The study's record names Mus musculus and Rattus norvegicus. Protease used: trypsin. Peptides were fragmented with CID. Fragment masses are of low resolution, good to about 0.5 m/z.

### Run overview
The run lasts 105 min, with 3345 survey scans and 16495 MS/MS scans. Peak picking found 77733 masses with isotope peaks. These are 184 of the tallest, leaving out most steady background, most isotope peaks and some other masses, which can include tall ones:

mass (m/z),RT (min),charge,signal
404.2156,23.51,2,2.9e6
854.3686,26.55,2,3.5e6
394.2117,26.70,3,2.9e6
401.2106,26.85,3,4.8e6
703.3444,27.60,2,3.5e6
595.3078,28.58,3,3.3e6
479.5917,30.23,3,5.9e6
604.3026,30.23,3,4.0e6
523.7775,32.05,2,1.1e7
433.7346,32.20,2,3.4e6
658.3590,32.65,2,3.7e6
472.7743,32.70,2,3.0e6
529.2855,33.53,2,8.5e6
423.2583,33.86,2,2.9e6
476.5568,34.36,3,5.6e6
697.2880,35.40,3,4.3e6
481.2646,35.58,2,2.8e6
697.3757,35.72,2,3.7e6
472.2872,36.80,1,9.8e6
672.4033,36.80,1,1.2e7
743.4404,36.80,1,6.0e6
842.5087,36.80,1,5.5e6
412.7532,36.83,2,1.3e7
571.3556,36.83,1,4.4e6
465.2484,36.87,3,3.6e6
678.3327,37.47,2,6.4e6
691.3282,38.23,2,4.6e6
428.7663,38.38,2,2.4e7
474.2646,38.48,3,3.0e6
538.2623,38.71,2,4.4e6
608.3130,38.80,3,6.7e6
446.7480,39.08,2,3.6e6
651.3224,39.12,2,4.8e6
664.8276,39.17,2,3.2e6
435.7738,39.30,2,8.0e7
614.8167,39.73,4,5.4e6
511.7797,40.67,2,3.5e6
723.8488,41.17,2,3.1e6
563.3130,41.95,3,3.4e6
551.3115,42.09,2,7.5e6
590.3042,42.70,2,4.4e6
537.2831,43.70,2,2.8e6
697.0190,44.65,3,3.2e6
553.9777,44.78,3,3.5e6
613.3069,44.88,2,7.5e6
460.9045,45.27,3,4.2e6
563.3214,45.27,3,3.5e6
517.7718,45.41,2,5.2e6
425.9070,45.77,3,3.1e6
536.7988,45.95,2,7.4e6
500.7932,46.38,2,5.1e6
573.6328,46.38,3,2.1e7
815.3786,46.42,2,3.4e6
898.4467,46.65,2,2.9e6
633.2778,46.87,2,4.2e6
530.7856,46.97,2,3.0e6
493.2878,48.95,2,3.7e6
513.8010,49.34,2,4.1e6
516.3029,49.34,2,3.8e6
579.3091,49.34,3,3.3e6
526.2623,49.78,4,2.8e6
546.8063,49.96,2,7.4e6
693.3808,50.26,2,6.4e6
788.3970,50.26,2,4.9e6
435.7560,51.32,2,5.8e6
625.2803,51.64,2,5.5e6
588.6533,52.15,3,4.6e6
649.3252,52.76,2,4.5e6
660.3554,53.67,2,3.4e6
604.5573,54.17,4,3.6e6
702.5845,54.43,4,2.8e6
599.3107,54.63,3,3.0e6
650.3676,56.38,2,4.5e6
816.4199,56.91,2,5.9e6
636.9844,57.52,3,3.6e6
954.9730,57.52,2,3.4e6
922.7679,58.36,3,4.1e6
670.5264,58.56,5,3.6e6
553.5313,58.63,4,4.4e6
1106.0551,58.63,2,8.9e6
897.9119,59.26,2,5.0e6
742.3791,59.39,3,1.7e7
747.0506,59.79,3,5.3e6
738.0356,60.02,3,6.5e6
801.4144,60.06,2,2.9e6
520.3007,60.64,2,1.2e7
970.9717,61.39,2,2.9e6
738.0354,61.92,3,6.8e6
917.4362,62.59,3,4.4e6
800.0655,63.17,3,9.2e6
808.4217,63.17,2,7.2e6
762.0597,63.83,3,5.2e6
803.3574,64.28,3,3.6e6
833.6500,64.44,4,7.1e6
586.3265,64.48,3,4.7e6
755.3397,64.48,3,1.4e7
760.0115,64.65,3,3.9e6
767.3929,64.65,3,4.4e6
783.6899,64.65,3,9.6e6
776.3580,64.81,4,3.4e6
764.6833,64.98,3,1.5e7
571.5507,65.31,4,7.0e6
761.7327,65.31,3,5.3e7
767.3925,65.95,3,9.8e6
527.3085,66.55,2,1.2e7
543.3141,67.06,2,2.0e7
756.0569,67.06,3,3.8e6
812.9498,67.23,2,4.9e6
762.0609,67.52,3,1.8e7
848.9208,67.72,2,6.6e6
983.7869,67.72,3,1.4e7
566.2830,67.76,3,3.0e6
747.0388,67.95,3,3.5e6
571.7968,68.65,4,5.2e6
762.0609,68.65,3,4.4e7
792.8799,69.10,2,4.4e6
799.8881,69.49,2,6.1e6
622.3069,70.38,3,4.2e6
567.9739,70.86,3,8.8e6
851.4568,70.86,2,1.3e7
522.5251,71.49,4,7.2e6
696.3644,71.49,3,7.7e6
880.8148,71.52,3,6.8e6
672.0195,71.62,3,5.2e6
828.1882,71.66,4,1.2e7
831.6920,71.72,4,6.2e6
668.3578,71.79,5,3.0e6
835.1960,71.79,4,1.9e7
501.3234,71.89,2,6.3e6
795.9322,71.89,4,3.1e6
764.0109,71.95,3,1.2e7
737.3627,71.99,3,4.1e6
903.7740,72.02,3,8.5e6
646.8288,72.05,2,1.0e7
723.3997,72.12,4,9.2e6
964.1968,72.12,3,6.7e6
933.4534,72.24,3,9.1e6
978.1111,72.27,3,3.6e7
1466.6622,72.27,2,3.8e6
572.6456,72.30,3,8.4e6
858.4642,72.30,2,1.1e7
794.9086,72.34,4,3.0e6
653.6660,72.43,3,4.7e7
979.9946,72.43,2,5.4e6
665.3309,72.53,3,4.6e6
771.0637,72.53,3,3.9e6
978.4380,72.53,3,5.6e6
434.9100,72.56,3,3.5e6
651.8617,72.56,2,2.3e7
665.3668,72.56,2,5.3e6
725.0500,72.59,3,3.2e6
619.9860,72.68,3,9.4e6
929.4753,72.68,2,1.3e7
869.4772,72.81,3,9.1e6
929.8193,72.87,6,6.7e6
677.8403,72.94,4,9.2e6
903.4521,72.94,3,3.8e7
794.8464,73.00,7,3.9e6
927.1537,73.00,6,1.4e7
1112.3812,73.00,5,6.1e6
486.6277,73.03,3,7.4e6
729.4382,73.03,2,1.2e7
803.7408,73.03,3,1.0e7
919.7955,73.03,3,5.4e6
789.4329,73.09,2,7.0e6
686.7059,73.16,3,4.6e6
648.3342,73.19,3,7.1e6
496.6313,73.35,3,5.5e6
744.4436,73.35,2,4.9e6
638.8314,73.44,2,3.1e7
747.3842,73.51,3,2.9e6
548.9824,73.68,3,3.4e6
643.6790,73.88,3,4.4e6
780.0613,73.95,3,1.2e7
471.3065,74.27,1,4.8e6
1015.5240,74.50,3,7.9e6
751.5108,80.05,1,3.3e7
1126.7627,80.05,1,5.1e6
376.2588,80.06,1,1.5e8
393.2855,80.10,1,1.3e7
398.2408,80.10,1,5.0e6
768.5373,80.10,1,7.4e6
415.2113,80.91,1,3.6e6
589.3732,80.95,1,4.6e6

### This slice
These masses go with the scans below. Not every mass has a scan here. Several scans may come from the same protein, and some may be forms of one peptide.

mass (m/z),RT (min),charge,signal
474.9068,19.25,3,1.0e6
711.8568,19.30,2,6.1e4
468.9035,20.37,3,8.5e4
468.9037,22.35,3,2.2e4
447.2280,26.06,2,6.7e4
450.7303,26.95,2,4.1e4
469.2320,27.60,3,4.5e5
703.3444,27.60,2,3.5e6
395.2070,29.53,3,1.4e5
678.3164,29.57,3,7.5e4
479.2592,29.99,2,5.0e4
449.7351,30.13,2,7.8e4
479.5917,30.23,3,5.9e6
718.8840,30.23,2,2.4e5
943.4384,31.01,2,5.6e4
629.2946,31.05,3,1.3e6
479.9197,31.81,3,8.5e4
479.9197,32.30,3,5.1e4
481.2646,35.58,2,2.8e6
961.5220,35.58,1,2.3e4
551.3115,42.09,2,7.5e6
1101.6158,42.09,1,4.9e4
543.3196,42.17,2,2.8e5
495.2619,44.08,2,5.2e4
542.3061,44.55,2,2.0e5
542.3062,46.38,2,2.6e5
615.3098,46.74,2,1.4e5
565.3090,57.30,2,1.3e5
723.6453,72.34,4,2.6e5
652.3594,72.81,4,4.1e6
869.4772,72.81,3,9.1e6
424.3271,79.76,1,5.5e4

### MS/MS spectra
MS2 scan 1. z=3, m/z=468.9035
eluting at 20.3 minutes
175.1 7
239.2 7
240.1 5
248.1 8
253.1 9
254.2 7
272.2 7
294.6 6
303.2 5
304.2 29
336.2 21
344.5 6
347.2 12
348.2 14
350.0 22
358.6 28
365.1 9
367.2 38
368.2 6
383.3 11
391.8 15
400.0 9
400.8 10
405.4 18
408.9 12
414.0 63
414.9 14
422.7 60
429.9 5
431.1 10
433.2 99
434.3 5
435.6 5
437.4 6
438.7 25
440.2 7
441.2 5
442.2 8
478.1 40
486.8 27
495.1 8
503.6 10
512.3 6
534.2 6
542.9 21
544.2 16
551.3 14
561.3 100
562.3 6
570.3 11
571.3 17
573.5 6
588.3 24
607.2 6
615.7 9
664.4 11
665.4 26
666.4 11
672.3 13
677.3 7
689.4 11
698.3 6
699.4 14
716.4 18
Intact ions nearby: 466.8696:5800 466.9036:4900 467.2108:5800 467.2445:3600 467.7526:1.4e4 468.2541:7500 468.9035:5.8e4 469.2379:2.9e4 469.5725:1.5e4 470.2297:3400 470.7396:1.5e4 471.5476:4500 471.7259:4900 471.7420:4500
Call: unidentified

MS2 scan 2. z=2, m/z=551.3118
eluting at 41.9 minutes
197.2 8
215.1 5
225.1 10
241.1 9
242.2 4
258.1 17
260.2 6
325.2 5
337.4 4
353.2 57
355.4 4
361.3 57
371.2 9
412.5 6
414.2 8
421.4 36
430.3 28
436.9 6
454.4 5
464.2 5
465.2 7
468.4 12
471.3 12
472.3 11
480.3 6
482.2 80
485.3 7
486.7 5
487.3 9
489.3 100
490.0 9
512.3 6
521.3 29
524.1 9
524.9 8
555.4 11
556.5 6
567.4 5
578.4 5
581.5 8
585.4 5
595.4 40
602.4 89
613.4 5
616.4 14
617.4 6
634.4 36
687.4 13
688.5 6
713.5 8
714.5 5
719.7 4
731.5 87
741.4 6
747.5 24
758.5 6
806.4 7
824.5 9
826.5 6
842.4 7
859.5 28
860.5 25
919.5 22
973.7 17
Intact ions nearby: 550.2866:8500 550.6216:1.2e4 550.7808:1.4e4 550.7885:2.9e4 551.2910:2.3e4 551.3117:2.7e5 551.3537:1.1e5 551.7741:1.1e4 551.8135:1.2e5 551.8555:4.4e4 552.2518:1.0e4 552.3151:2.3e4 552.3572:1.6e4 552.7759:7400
Call: ELQELQTIK
Estimated probability: 99%
Also possible: nothing close
Source protein: Protein bassoon (Bsn, O88737)
Marked peaks:
- y4, 489.3
- y5, 602.4
- y6, 731.5
- b4-H2O, 482.2
- b3-H2O, 353.2
- y3, 361.3
- b5-H2O, 595.4
- y7, 859.5
- y7²⁺, 430.3
- y4-H2O, 471.3
- b2-H2O, 225.1
- b3, 371.2
- b7-H2O, 824.5
- b7, 842.4
- b6, 741.4
- y2, 260.2
- a2, 215.1
- b5, 613.4

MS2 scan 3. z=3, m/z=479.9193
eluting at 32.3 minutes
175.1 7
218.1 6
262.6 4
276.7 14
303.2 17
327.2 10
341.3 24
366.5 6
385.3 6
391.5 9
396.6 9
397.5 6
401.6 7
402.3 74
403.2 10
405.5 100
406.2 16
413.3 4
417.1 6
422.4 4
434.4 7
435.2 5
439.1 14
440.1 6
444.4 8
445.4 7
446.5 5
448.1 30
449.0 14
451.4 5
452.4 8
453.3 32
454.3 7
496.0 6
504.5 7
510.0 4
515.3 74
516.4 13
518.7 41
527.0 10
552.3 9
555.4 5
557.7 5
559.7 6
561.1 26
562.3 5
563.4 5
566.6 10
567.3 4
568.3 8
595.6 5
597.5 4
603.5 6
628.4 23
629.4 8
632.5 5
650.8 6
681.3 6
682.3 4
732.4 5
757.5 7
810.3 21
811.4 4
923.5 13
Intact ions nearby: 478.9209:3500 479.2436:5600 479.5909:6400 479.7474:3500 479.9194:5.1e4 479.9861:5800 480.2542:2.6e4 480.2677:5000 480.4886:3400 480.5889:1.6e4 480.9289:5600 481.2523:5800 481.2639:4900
Call: HREEEQ[Deamidated]LLVQR
Estimated probability: 99%
Also possible: nothing close
Source protein: Protein bassoon (Bsn, O88737)
Marked peaks:
- b6²⁺, 405.5
- y3, 402.3
- y4, 515.3
- b8²⁺, 518.7
- b7-H2O²⁺, 453.3
- b5²⁺, 341.3
- y5, 628.4
- b6, 810.3
- y2, 303.2
- b4²⁺, 276.7
- y4+i, 516.4
- b7, 923.5
- y3+i, 403.2
- b4, 552.3
- b6-H2O²⁺, 396.6
- b9²⁺, 568.3
- y5+i, 629.4
- y6, 757.5
- y1, 175.1
- b5, 681.3
- b10²⁺, 632.5
- b6+i, 811.4

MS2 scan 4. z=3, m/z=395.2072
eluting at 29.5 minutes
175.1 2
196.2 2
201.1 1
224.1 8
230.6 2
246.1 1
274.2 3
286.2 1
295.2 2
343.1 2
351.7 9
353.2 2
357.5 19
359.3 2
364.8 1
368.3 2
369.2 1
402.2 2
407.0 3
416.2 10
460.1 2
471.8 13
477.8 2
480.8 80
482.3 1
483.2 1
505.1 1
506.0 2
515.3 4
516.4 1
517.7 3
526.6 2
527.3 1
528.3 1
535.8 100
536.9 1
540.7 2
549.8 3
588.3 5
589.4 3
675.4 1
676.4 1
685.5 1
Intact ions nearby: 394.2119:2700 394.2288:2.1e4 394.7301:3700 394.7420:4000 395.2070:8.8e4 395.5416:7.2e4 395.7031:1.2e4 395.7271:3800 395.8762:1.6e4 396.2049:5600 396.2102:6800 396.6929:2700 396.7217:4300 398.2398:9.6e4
Call: LQE[Dehydrated]ELERER
Estimated probability: 40%
Also possible: nothing close
Source protein: Protein bassoon (Bsn, O88737), if the peptide is right
Marked peaks:
- y8²⁺, 535.8
- y8³⁺, 357.5
- y7²⁺, 471.8
- y6²⁺, 416.2
- y5²⁺, 351.7
- b2-H2O, 224.1
- b3, 353.2

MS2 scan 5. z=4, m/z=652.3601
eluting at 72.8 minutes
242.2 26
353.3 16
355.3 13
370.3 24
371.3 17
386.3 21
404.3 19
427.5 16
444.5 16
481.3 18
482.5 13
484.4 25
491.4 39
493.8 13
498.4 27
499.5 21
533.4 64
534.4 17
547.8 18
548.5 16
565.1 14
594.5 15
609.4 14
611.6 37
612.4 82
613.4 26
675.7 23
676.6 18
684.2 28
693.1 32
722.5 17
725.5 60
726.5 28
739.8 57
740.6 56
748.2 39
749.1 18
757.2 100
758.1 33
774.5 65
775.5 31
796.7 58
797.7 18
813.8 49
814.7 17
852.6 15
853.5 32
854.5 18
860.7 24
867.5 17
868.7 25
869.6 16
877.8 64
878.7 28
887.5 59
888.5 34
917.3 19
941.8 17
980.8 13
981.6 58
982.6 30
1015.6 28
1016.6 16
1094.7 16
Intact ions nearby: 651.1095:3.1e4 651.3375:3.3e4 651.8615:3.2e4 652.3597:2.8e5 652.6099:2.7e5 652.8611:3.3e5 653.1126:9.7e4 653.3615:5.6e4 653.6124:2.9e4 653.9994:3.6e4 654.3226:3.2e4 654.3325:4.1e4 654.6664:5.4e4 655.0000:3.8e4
Call: LQLEQIQQLQQQLQLQLEEQK
Estimated probability: 99%
Also possible: nothing close
Source protein: Protein bassoon (Bsn, O88737)
Marked peaks:
- y12²⁺, 757.2
- b5, 612.4
- y6, 774.5
- y14²⁺, 877.8
- y4, 533.4
- b6, 725.5
- y7, 887.5
- b13²⁺, 796.7
- b8, 981.6
- b12²⁺, 739.8
- y13²⁺, 813.8
- y7+i, 888.5
- b7, 853.5
- y11²⁺, 693.1
- y6+i, 775.5
- b8+i, 982.6
- b6+i, 726.5
- y8, 1015.6
- b5+i, 613.4
- b2, 242.2
- y14-H2O²⁺, 868.7
- b4, 484.4
- b14²⁺, 860.7
- y3-H2O, 386.3
- b15²⁺, 917.3
- y3, 404.3
- b7+i, 854.5
- y4+i, 534.4
- y15²⁺, 941.8
- y8+i, 1016.6
- b9, 1094.7
- y7²⁺, 444.5
- b5-H2O, 594.5
- y9²⁺, 565.1
- b3, 355.3

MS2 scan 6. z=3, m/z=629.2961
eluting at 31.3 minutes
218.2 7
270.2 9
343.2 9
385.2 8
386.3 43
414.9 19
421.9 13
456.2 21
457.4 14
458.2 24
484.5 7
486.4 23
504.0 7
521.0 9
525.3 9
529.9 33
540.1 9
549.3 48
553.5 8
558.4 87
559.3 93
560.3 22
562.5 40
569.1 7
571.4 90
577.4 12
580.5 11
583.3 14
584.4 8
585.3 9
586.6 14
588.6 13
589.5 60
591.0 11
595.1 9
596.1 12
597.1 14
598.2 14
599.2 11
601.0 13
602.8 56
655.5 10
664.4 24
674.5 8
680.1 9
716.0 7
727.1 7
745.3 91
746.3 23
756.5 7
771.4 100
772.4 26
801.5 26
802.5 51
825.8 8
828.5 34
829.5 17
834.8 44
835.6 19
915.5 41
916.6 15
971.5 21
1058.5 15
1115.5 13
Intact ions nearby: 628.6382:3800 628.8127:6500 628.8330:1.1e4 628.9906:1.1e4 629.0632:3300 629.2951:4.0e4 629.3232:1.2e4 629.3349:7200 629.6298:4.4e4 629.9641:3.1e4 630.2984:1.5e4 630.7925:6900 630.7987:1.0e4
Call: LRDAC[Carbamidomethyl]EPESGPDPSTVR
Estimated probability: 99%
Also possible: nothing close
Source protein: Protein bassoon (Bsn, O88737)
Marked peaks:
- y7, 771.4
- y5, 559.3
- b6, 745.3
- y11²⁺, 571.4
- b10²⁺, 558.4
- b10-H2O²⁺, 549.3
- y7²⁺, 386.3
- y9, 915.5
- y8, 828.5
- b9²⁺, 529.9
- y7+i, 772.4
- b12²⁺, 664.4
- y9²⁺, 458.2
- b8²⁺, 486.4
- b6+i, 746.3
- y5+i, 560.3
- b4, 456.2
- b8, 971.5
- y8²⁺, 414.9
- y8+i, 829.5
- b9, 1058.5
- y9+i, 916.6
- b10, 1115.5
- b7²⁺, 421.9
- b12-H2O²⁺, 655.5
- b2, 270.2
- b3, 385.2
- y6, 674.5
- b14²⁺, 756.5
- y13²⁺, 716.0

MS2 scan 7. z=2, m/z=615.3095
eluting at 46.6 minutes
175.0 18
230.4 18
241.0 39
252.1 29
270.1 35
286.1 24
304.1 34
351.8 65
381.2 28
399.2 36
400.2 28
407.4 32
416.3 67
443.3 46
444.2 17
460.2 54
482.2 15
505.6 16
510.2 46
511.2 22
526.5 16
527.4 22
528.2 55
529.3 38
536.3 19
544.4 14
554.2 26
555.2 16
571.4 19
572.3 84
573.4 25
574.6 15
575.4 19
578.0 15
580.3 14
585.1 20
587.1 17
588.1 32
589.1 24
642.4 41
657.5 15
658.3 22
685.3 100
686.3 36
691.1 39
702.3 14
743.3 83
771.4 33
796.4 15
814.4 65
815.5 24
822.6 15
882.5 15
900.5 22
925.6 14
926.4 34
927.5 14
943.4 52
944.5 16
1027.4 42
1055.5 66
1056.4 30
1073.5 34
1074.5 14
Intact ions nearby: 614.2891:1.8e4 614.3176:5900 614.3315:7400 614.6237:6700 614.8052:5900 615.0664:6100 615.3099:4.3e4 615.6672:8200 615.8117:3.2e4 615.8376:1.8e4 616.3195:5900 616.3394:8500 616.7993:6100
Call: [Formyl]-LQEELERER
Estimated probability: 90%
Also possible: nothing close
Source protein: Protein bassoon (Bsn, O88737)
Marked peaks:
- y6²⁺, 416.3
- b8, 1055.5
- y5²⁺, 351.8
- b4, 528.2
- y3, 460.2
- b4-H2O, 510.2
- b3, 399.2
- b2, 270.1
- b7, 926.4
- y2, 304.1
- b8+i, 1056.4
- b2-H2O, 252.1
- b3-H2O, 381.2
- y2-H2O or y4-H2O²⁺, 286.1
- y1, 175.0
- y5, 702.3
- b7+i, 927.5

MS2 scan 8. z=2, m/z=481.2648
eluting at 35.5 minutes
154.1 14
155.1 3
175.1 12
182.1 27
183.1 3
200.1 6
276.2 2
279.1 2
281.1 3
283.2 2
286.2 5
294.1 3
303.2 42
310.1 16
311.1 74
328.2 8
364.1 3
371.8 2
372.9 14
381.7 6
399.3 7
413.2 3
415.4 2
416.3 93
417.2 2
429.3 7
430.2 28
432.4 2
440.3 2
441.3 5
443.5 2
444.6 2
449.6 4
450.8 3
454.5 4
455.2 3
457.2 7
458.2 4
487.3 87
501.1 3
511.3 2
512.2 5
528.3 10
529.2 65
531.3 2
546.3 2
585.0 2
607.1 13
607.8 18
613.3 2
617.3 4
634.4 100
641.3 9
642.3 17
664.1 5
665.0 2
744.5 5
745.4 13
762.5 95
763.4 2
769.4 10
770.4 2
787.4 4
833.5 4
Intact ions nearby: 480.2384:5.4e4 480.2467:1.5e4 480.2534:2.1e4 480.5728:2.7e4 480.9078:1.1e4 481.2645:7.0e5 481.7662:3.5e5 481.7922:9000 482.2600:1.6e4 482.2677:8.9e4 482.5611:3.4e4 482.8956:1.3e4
Call: QAQFALQR
Estimated probability: 99%
Also possible: nothing close
Source protein: Protein bassoon (Bsn, O88737)
Marked peaks:
- y5, 634.4
- y6, 762.5
- y3, 416.3
- y4, 487.3
- b3-NH3, 311.1
- b5-NH3, 529.2
- y2, 303.2
- b2-H2O, 182.1
- b6-NH3, 642.3
- b3-H2O, 310.1
- y6-NH3, 745.4
- y1, 175.1
- b7-H2O, 769.4
- b5-H2O, 528.3
- b6-H2O, 641.3
- b3, 328.2
- b4-H2O, 457.2
- y3-NH3, 399.3
- b2, 200.1
- y2-NH3, 286.2
- y7, 833.5
- b7, 787.4
- y5-NH3, 617.3
- y6+i, 763.4

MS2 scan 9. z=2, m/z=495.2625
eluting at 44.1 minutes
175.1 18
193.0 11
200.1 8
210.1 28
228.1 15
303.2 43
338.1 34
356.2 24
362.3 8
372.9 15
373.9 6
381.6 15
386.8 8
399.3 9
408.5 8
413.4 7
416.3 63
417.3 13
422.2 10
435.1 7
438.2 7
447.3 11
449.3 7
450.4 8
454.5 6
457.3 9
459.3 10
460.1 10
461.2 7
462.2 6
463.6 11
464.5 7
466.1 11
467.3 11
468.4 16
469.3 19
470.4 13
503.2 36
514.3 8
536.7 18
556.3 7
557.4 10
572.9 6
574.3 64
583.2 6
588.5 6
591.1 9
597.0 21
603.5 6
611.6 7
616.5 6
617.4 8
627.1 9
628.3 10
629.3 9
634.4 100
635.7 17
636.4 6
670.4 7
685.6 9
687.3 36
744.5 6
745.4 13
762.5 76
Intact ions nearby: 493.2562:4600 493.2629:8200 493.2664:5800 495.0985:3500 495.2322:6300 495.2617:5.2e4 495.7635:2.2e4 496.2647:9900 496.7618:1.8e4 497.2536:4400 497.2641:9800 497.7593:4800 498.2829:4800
Compared with scan 8, this peptide measures about 28.00 Da heavier. Shared peaks include that scan's y1, y2, y3, y5 and y6. Moved by the same mass: scan 8's b2 to 228.1, b3 to 356.2.
Call: [Formyl]-QAQFALQR
Estimated probability: 90%
Also possible: nothing close
Source protein: Protein bassoon (Bsn, O88737)
Marked peaks:
- y5, 634.4
- y6, 762.5
- b5, 574.3
- y3, 416.3
- y2, 303.2
- b4, 503.2
- b6, 687.3
- b3-H2O, 338.1
- b2-H2O, 210.1
- b3, 356.2
- y1, 175.1
- b2, 228.1
- y6-NH3, 745.4
- a2, 200.1
- b5-H2O, 556.3
- b6-NH3, 670.4
- y6-H2O, 744.5

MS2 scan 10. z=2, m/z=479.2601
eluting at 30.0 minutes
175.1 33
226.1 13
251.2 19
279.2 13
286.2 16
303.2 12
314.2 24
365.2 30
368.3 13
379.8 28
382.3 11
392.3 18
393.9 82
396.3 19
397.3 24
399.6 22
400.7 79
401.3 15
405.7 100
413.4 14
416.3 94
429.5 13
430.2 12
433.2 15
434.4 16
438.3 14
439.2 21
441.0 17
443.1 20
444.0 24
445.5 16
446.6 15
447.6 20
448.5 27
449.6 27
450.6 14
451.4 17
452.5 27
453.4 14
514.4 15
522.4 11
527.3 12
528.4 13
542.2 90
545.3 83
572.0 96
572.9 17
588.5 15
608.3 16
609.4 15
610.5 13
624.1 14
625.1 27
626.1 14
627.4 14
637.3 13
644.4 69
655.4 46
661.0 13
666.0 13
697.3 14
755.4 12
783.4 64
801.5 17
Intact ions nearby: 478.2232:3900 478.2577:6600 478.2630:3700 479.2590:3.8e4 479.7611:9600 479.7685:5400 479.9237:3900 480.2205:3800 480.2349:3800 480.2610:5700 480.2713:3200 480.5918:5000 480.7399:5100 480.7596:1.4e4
Call: [Formyl]-ERVELQR
Estimated probability: 85%
Also possible: nothing close
Source protein: Protein bassoon (Bsn, O88737)
Marked peaks:
- y3, 416.3
- b4, 542.2
- y4, 545.3
- y6²⁺, 400.7
- y5, 644.4
- b6, 783.4
- b5, 655.4
- y1, 175.1
- b2, 314.2
- b3-NH3, 396.3
- a2 or y2-NH3, 286.2
- b3, 413.4
- y5-NH3 or a5, 627.4
- y2, 303.2
- y4-H2O, 527.3

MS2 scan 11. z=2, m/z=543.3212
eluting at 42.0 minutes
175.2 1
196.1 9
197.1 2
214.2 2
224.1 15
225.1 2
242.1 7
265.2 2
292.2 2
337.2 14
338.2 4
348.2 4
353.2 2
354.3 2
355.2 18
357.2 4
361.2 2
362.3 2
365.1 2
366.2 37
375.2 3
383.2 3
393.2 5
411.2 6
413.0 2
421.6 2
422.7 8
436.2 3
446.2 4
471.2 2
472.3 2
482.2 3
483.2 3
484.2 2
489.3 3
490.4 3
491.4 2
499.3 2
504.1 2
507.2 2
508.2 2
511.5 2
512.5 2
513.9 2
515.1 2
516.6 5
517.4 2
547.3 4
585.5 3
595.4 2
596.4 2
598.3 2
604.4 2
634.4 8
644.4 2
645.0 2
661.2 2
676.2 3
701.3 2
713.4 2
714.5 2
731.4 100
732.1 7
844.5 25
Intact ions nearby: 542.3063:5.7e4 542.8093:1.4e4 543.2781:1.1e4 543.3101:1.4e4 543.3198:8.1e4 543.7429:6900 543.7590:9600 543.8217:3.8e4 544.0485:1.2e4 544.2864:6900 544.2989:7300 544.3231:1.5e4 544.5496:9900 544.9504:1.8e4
Call: QLLPSTATVR
Estimated probability: 99%
Also possible: nothing close
Source protein: Protein bassoon (Bsn, O88737)
Marked peaks:
- y7, 731.4
- y7²⁺, 366.2
- y8, 844.5
- b3, 355.2
- b2-H2O, 224.1
- b3-H2O, 337.2
- y6, 634.4
- b2, 242.1
- y5, 547.3
- y4, 446.2
- y3, 375.2
- y7-H2O, 713.4

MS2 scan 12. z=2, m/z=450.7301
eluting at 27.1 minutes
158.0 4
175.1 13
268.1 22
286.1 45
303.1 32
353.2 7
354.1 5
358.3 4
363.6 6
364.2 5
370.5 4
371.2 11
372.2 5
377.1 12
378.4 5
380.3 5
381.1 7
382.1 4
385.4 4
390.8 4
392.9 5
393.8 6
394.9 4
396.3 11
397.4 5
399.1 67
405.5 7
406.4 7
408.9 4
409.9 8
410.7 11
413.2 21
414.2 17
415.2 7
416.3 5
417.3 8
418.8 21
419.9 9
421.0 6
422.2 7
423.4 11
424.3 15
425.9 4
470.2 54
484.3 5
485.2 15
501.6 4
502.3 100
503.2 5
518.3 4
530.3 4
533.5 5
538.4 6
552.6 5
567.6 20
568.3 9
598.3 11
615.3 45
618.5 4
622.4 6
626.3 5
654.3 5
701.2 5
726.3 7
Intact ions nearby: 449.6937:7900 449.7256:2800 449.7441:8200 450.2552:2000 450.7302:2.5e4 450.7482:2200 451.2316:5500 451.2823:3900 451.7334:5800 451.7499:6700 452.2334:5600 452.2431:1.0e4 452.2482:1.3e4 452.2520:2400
Call: [Formyl]-EQLAQQR
Estimated probability: 90%
Also possible: nothing close
Source protein: Protein bassoon (Bsn, O88737)
Marked peaks:
- y4, 502.3
- b3, 399.1
- b4, 470.2
- b2, 286.1
- y5, 615.3
- y2, 303.1
- b2-H2O, 268.1
- y3-H2O, 413.2
- y4-NH3, 485.2
- y1, 175.1
- a3, 371.2
- b5, 598.3
- b3-H2O, 381.1
- y4+i, 503.2
- b1, 158.0

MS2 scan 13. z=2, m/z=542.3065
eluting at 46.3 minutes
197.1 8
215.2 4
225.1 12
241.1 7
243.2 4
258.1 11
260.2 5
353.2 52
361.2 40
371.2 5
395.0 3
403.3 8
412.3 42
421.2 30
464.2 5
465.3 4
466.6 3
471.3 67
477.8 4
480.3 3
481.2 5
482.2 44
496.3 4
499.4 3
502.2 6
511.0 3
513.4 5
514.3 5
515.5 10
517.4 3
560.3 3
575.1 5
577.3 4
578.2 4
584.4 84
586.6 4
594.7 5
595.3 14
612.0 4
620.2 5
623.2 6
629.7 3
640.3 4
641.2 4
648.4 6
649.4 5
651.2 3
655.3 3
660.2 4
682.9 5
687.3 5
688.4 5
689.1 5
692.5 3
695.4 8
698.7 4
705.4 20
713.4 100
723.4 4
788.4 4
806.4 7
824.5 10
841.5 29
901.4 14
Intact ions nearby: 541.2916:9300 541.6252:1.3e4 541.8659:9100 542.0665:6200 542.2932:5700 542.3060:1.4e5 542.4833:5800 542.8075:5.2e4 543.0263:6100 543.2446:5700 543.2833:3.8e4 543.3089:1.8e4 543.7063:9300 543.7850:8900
Against scan 2, this peptide measures about 18.01 Da lighter. Recurring here: that scan's b3, y2 and y3. Shifted by that mass: that scan's b5 to 595.3, b6 to 723.4, b7 to 824.5, y6 to 713.4, y7 to 841.5.
Call: ELQE[Dehydrated]LQTIK
Estimated probability: 85%
Also possible: nothing close
Source protein: Protein bassoon (Bsn, O88737)
Marked peaks:
- y6, 713.4
- b3-H2O, 353.2
- b4, 482.2
- y7-H2O²⁺, 412.3
- y3, 361.2
- y7²⁺, 421.2
- y7, 841.5
- b6-H2O, 705.4
- b5, 595.3
- b2-H2O, 225.1
- b7, 824.5
- y6-H2O or a6, 695.4
- b7-H2O, 806.4
- b4-H2O, 464.2
- b3, 371.2
- y2, 260.2
- b6, 723.4
- b5-H2O, 577.3
- a2, 215.2

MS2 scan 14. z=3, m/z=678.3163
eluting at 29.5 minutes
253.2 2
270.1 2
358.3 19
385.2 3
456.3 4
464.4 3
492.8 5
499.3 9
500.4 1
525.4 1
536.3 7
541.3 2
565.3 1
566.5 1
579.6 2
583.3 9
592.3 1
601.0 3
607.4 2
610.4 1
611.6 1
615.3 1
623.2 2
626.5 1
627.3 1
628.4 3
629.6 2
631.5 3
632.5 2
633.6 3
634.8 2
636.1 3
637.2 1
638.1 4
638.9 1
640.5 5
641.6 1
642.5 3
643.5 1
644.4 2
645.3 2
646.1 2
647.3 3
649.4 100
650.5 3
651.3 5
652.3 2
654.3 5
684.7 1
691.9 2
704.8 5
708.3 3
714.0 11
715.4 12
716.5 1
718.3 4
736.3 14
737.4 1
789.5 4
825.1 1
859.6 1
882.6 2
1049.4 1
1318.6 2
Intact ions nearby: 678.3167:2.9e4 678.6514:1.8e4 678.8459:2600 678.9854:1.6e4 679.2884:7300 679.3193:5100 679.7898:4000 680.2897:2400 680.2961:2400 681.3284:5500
Compared with scan 6, the neutral mass is about 147.06 Da heavier. The peaks in common include scan 6's b3 and b4. Moved by the same mass, divided by the ion's charge: scan 6's y13²⁺ to 789.5 (y14²⁺ here).
Call: LRDAC[Trioxidation]EPESGPDPSTVRR
Estimated probability: 90%
Also possible: nothing close
Source protein: Protein bassoon (Bsn, O88737)
Marked peaks:
- y12²⁺, 649.4
- y6²⁺ or y10³⁺, 358.3
- b6, 736.3
- y6, 715.4
- y13²⁺, 714.0
- y10²⁺, 536.3
- y13-H2O²⁺, 704.8
- y9²⁺, 492.8
- y14²⁺, 789.5
- b6-H2O, 718.3
- b4, 456.3
- y11²⁺, 601.0
- b3, 385.2
- y8²⁺, 464.4
- y16²⁺, 882.6
- y6+i, 716.5
- b6+i, 737.4

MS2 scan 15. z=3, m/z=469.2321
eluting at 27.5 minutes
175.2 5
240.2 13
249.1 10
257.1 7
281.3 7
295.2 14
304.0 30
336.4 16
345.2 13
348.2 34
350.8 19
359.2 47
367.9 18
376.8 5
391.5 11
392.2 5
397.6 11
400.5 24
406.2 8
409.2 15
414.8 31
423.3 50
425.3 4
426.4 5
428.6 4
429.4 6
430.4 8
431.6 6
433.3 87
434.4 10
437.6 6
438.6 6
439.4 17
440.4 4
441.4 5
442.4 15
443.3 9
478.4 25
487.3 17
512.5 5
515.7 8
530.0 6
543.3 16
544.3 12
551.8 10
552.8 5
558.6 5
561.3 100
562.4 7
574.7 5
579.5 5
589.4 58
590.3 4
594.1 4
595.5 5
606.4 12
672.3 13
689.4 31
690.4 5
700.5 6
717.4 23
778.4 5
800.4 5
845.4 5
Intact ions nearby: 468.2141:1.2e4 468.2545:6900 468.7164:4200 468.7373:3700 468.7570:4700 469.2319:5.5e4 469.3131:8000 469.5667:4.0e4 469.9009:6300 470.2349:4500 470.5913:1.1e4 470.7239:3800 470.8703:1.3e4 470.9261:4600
Call: [Gln->pyro-Glu]-QHVLQQQQEER
Estimated probability: 99%
Also possible: nothing close
Source protein: Protein bassoon (Bsn, O88737)
Marked peaks:
- y4, 561.3
- y3, 433.3
- b5, 589.4
- b7²⁺, 423.3
- b6²⁺, 359.2
- b3, 348.2
- y5, 689.4
- y2, 304.0
- b8-H2O²⁺, 478.4
- b6, 717.4
- b8²⁺, 487.3
- y5-H2O²⁺, 336.4
- y6²⁺, 409.2
- b5²⁺, 295.2
- y5²⁺, 345.2
- y5-NH3, 672.3
- b9²⁺, 551.8
- b2, 249.1
- y3+i, 434.4
- y4²⁺, 281.3
- y4+i, 562.4
- y8²⁺, 530.0
- y5+i, 690.4
- b7, 845.4
- y1, 175.2
- y9²⁺, 579.5
- b5+i, 590.3

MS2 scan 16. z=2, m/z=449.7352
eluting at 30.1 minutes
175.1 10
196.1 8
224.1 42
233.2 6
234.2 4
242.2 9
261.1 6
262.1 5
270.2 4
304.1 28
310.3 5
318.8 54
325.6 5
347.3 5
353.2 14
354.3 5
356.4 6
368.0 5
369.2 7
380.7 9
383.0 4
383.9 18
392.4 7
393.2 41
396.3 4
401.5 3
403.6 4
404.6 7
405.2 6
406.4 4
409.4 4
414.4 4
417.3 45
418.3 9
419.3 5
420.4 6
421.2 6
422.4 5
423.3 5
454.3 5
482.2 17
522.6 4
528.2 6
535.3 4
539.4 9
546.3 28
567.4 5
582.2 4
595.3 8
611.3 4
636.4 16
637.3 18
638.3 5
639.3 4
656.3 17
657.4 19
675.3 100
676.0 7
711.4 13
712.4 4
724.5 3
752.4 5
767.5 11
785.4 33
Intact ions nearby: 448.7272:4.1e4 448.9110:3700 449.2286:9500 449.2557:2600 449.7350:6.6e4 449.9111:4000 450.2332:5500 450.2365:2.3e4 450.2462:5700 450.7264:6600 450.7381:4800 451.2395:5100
Call: LQE[Dehydrated]ELER
Estimated probability: 50%
Also possible: nothing close
Source protein: Protein bassoon (Bsn, O88737) (or a close relative), if the peptide is right
Marked peaks:
- y3, 417.3
- b2-H2O, 224.1
- y6²⁺, 393.2
- y6, 785.4
- y4, 546.3
- y2, 304.1
- y5, 657.4
- b4, 482.2
- b3, 353.2
- y1, 175.1
- y3+i, 418.3
- b2, 242.2
- b5, 595.3
- y4-H2O, 528.2
- b3+i, 354.3
- b6, 724.5

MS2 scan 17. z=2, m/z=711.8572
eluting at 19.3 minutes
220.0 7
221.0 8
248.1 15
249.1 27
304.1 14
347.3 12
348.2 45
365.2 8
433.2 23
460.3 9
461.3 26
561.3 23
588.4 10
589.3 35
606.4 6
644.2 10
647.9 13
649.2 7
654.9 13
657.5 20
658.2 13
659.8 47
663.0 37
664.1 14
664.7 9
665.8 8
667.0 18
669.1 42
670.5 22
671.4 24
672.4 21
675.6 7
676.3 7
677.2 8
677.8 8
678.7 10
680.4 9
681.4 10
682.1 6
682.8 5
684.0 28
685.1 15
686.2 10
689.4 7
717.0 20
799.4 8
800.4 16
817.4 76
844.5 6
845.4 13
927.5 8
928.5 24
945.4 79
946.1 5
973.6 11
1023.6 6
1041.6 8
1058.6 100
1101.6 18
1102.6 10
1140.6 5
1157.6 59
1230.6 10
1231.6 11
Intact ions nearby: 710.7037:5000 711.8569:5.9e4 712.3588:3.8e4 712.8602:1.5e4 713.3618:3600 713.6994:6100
Against scan 15, this peptide measures about 17.03 Da heavier. Shared peaks include scan 15's y2, y3, y4 and y5. Moved by the same mass: scan 15's b3 to 365.2, b5 to 606.4.
Call: QHVLQQQQEER
Estimated probability: 99%
Also possible: nothing close
Source protein: Protein bassoon (Bsn, O88737)
Marked peaks:
- y8, 1058.6
- y7, 945.4
- y6, 817.4
- y9, 1157.6
- b3-NH3, 348.2
- b5-NH3, 589.3
- b2-NH3, 249.1
- b4-NH3, 461.3
- y7-NH3, 928.5
- y3, 433.2
- y4, 561.3
- b9-H2O, 1101.6
- y6-NH3, 800.4
- b2-H2O, 248.1
- y2, 304.1
- b7-NH3, 845.4
- y10²⁺, 647.9
- b8-NH3, 973.6
- b10-NH3, 1231.6
- b9-H2O+i, 1102.6
- b5-H2O, 588.4
- b10-H2O, 1230.6
- b4-H2O, 460.3
- y8-NH3, 1041.6
- b3, 365.2
- y6-H2O, 799.4
- y7-H2O, 927.5
- y5, 689.4
- b5, 606.4
- b7-H2O, 844.5
- y9-NH3, 1140.6

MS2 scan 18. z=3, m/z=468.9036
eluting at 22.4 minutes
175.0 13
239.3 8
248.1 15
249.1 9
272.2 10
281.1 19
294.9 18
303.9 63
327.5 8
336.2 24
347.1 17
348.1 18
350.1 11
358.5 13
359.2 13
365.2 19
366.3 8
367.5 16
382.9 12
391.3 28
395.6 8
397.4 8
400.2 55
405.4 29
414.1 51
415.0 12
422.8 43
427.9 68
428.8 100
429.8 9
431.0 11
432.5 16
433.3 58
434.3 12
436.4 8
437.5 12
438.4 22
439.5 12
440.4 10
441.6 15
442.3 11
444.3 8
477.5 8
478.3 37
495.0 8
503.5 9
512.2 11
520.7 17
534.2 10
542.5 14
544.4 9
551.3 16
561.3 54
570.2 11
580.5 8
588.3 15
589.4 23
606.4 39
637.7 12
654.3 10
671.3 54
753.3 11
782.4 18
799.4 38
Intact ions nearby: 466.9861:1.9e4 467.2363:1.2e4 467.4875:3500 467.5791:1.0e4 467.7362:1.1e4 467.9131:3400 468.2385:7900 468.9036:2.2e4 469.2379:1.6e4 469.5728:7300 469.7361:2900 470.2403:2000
Call: no reliable match

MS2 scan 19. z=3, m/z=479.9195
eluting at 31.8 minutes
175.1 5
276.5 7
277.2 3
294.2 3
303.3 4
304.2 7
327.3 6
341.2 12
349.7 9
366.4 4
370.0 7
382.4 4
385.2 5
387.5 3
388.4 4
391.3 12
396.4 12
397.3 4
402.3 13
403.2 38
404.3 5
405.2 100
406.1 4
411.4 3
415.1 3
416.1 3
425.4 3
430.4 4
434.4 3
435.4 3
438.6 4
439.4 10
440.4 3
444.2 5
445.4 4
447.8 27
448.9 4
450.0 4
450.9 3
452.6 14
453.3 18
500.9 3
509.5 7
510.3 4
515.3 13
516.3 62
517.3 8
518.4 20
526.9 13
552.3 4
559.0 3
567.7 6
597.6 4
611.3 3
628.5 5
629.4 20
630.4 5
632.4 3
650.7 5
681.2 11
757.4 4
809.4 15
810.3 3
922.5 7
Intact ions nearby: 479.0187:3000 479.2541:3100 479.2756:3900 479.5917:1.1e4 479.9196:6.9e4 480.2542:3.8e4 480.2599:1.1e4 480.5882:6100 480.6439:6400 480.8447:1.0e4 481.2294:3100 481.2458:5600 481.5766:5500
Same precursor as scan 3. A modification may sit on another residue here, which would move the fragments between the two sites. The peaks in common include scan 3's b4, b5, b5²⁺, b8²⁺, b10²⁺, y1 and y6.
Call: HREEEQLLVQ[Deamidated]R
Estimated probability: 99%
Also possible: nothing close
Source protein: Protein bassoon (Bsn, O88737)
Marked peaks:
- b6²⁺ or b3-H2O, 405.2
- y4, 516.3
- y3, 403.2
- y5, 629.4
- b8²⁺, 518.4
- b6, 809.4
- b5²⁺, 341.2
- b6-H2O²⁺, 396.4
- b5, 681.2
- y4+i, 517.3
- y2, 304.2
- b7, 922.5
- y1, 175.1
- y3-H2O, 385.2
- y3+i, 404.3
- y5+i, 630.4
- b4, 552.3
- y6, 757.4
- b6+i, 810.3
- b10²⁺, 632.4
- b2, 294.2

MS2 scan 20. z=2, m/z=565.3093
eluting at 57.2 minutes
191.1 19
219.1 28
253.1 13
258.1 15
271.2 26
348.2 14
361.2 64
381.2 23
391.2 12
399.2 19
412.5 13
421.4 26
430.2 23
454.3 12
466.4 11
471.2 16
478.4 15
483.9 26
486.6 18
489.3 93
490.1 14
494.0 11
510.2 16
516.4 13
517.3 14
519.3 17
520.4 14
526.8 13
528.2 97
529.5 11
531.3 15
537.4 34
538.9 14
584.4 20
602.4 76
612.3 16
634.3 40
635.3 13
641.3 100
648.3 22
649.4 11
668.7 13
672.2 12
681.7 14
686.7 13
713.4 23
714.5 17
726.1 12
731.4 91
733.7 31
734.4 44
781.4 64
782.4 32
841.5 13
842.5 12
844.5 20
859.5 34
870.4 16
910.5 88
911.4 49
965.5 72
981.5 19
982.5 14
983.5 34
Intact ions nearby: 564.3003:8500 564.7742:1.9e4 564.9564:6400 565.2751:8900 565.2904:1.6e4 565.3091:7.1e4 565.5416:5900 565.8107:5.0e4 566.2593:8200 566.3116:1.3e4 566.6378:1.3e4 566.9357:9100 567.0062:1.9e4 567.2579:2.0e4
Relative to scan 2, this peptide measures about 28.00 Da heavier. Shared peaks include scan 2's y3, y4, y5, y6 and y7. Moved by the same mass: that scan's b3 to 399.2, b5 to 641.3, b7 to 870.4.
Call: [Formyl]-ELQELQTIK
Estimated probability: 85%
Also possible: nothing close
Source protein: Protein bassoon (Bsn, O88737)
Marked peaks:
- b5, 641.3
- b4, 528.2
- y4, 489.3
- y6, 731.4
- y5, 602.4
- b8-H2O, 965.5
- y3, 361.2
- b8, 983.5
- y7, 859.5
- b2, 271.2
- y6-H2O, 713.4
- b3-H2O, 381.2
- b3, 399.2
- b4-H2O, 510.2
- b7, 870.4
- b2-H2O, 253.1

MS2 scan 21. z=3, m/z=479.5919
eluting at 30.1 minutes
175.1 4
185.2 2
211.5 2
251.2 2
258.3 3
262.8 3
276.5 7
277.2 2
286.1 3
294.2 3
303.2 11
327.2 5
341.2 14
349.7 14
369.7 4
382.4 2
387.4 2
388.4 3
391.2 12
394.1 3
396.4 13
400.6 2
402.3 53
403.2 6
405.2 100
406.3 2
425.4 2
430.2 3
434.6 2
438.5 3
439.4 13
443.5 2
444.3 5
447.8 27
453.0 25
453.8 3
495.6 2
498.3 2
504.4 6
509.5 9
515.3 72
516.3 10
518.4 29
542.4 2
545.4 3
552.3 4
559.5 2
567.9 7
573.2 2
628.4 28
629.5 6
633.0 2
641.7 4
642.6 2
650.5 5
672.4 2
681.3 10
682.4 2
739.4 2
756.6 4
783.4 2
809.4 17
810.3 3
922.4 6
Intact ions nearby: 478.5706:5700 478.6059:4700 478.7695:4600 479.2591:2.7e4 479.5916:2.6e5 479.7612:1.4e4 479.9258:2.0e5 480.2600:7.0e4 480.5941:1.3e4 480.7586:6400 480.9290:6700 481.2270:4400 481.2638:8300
Relative to scan 3, this peptide measures about 0.98 Da lighter. Recurring here: that scan's b5²⁺, b8²⁺, b9²⁺, y1, y2, y3, y4 and y5.
Call: HREEEQLLVQR
Estimated probability: 99%
Also possible: nothing close
Source protein: Protein bassoon (Bsn, O88737)
Marked peaks:
- b6²⁺ or b3-H2O, 405.2
- y4, 515.3
- y3, 402.3
- b8²⁺, 518.4
- y5, 628.4
- b7-H2O²⁺, 453.0
- b6, 809.4
- b5²⁺, 341.2
- b6-H2O²⁺, 396.4
- y2, 303.2
- y4+i, 516.3
- b5, 681.3
- b8-H2O²⁺, 509.5
- b9²⁺, 567.9
- y3+i, 403.2
- y5+i, 629.5
- b7, 922.4
- y10²⁺, 650.5
- b4, 552.3
- y1, 175.1
- y6, 756.6
- b6+i, 810.3
- y4²⁺, 258.3
- y2-NH3, 286.1
- b2, 294.2
- y6-NH3, 739.4
- y4-NH3, 498.3
- b5+i, 682.4

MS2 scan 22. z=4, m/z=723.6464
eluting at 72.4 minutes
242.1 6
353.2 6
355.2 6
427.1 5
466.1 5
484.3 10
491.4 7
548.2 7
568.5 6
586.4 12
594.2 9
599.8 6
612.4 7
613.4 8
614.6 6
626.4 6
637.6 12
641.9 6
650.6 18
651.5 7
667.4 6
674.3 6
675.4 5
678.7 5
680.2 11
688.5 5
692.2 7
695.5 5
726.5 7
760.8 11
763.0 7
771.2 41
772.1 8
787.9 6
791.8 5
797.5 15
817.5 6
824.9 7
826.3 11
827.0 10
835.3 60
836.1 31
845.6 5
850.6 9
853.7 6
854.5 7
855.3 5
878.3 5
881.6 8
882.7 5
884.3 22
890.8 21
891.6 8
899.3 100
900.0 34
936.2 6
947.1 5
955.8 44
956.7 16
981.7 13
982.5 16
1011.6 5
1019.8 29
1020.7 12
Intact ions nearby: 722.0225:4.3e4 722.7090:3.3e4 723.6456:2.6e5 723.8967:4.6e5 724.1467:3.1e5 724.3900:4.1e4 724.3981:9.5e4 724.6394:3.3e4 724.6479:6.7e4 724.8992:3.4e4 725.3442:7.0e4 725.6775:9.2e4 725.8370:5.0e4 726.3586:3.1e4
Compared with scan 5, this peptide measures about 285.15 Da heavier. Shared peaks include scan 5's b2, b3 and b4. Shifted by that mass, divided by the ion's charge: that scan's y11²⁺ to 835.3 (y13²⁺ here), y12²⁺ to 899.3 (y14²⁺ here).
Call: LQLEQ[Deamidated]IQQLQQQLQLQLEEQKQR
Estimated probability: 70%
Also possible: LQLEQIQ[Deamidated]QLQQQLQLQLEEQKQR (prob. 5%)
Source protein: Protein bassoon (Bsn, O88737), if the peptide is right
Marked peaks under the best match:
- y14²⁺, 899.3
- y13²⁺, 835.3
- y15²⁺, 955.8
- y12²⁺, 771.2
- y16²⁺, 1019.8
- y21³⁺, 884.3
- y10²⁺, 650.6
- b8, 982.5
- b16²⁺, 981.7
- y9²⁺, 586.4
- y15³⁺, 637.6
- y18³⁺, 760.8
- y16³⁺, 680.2
- b4, 484.3
- b5, 613.4
- b7, 854.5
- b6, 726.5
- y6, 817.5
- b3, 355.2
- b2, 242.1
- y5, 688.5

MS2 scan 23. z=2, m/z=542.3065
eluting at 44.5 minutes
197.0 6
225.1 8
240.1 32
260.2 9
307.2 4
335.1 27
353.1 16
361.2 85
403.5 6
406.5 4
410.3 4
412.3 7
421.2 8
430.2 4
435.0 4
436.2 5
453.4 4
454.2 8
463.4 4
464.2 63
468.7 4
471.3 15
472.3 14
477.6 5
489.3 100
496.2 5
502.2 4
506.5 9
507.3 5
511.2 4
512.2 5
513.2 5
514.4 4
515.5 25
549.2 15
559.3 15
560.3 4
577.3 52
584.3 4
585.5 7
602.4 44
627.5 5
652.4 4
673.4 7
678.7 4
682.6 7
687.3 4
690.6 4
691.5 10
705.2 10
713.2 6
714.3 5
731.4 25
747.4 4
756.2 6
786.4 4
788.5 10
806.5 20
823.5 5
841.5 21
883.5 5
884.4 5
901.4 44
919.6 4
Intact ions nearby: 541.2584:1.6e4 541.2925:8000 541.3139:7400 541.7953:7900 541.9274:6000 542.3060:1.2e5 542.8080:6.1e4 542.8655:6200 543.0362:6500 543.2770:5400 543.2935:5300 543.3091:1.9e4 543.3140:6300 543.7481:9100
Call: not identified

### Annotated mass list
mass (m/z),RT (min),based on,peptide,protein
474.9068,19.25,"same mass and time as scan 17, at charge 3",QHVLQQQQEER,Bsn
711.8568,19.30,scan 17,QHVLQQQQEER,Bsn
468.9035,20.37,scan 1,unknown,-
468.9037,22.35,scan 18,unknown,-
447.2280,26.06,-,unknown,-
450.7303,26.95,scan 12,[Formyl]-EQLAQQR,Bsn
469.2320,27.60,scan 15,[Gln->pyro-Glu]-QHVLQQQQEER,Bsn
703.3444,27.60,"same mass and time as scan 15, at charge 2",[Gln->pyro-Glu]-QHVLQQQQEER,Bsn
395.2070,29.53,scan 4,LQE[Dehydrated]ELERER (only a guess),"Bsn, if the peptide is right"
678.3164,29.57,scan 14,LRDAC[Trioxidation]EPESGPDPSTVRR,Bsn
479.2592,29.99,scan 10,[Formyl]-ERVELQR,Bsn
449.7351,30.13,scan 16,LQE[Dehydrated]ELER (only a guess),"Bsn (or a close relative), if the peptide is right"
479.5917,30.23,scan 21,HREEEQLLVQR,Bsn
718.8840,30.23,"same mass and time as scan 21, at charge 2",HREEEQLLVQR,Bsn
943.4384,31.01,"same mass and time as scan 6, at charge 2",LRDAC[Carbamidomethyl]EPESGPDPSTVR,Bsn
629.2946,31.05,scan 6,LRDAC[Carbamidomethyl]EPESGPDPSTVR,Bsn
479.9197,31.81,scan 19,HREEEQLLVQ[Deamidated]R,Bsn
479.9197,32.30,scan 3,HREEEQ[Deamidated]LLVQR,Bsn
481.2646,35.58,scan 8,QAQFALQR,Bsn
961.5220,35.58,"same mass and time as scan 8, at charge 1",QAQFALQR,Bsn
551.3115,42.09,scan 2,ELQELQTIK,Bsn
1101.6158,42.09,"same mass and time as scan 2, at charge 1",ELQELQTIK,Bsn
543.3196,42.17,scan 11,QLLPSTATVR,Bsn
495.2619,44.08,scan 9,[Formyl]-QAQFALQR,Bsn
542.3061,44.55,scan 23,unknown,-
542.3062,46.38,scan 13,ELQE[Dehydrated]LQTIK,Bsn
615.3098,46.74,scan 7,[Formyl]-LQEELERER,Bsn
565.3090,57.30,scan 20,[Formyl]-ELQELQTIK,Bsn
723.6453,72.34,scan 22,LQLEQ[Deamidated]IQQLQQQLQLQLEEQKQR (uncertain),"Bsn, if the peptide is right"
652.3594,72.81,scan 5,LQLEQIQQLQQQLQLQLEEQK,Bsn
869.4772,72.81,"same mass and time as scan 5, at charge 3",LQLEQIQQLQQQLQLQLEEQK,Bsn
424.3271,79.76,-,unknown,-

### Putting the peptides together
- Scans 2, 3, 5, 6, 7, 8, 9, 10, 11, 12, 13, 14, 15, 17, 19, 20 and 21: 11 peptides of Protein bassoon (Bsn, O88737). These scans cover residues 2184-2193, 2398-2478 and 2570-2587 of its 3942 residues. Scans 4, 16 and 22 may belong here too.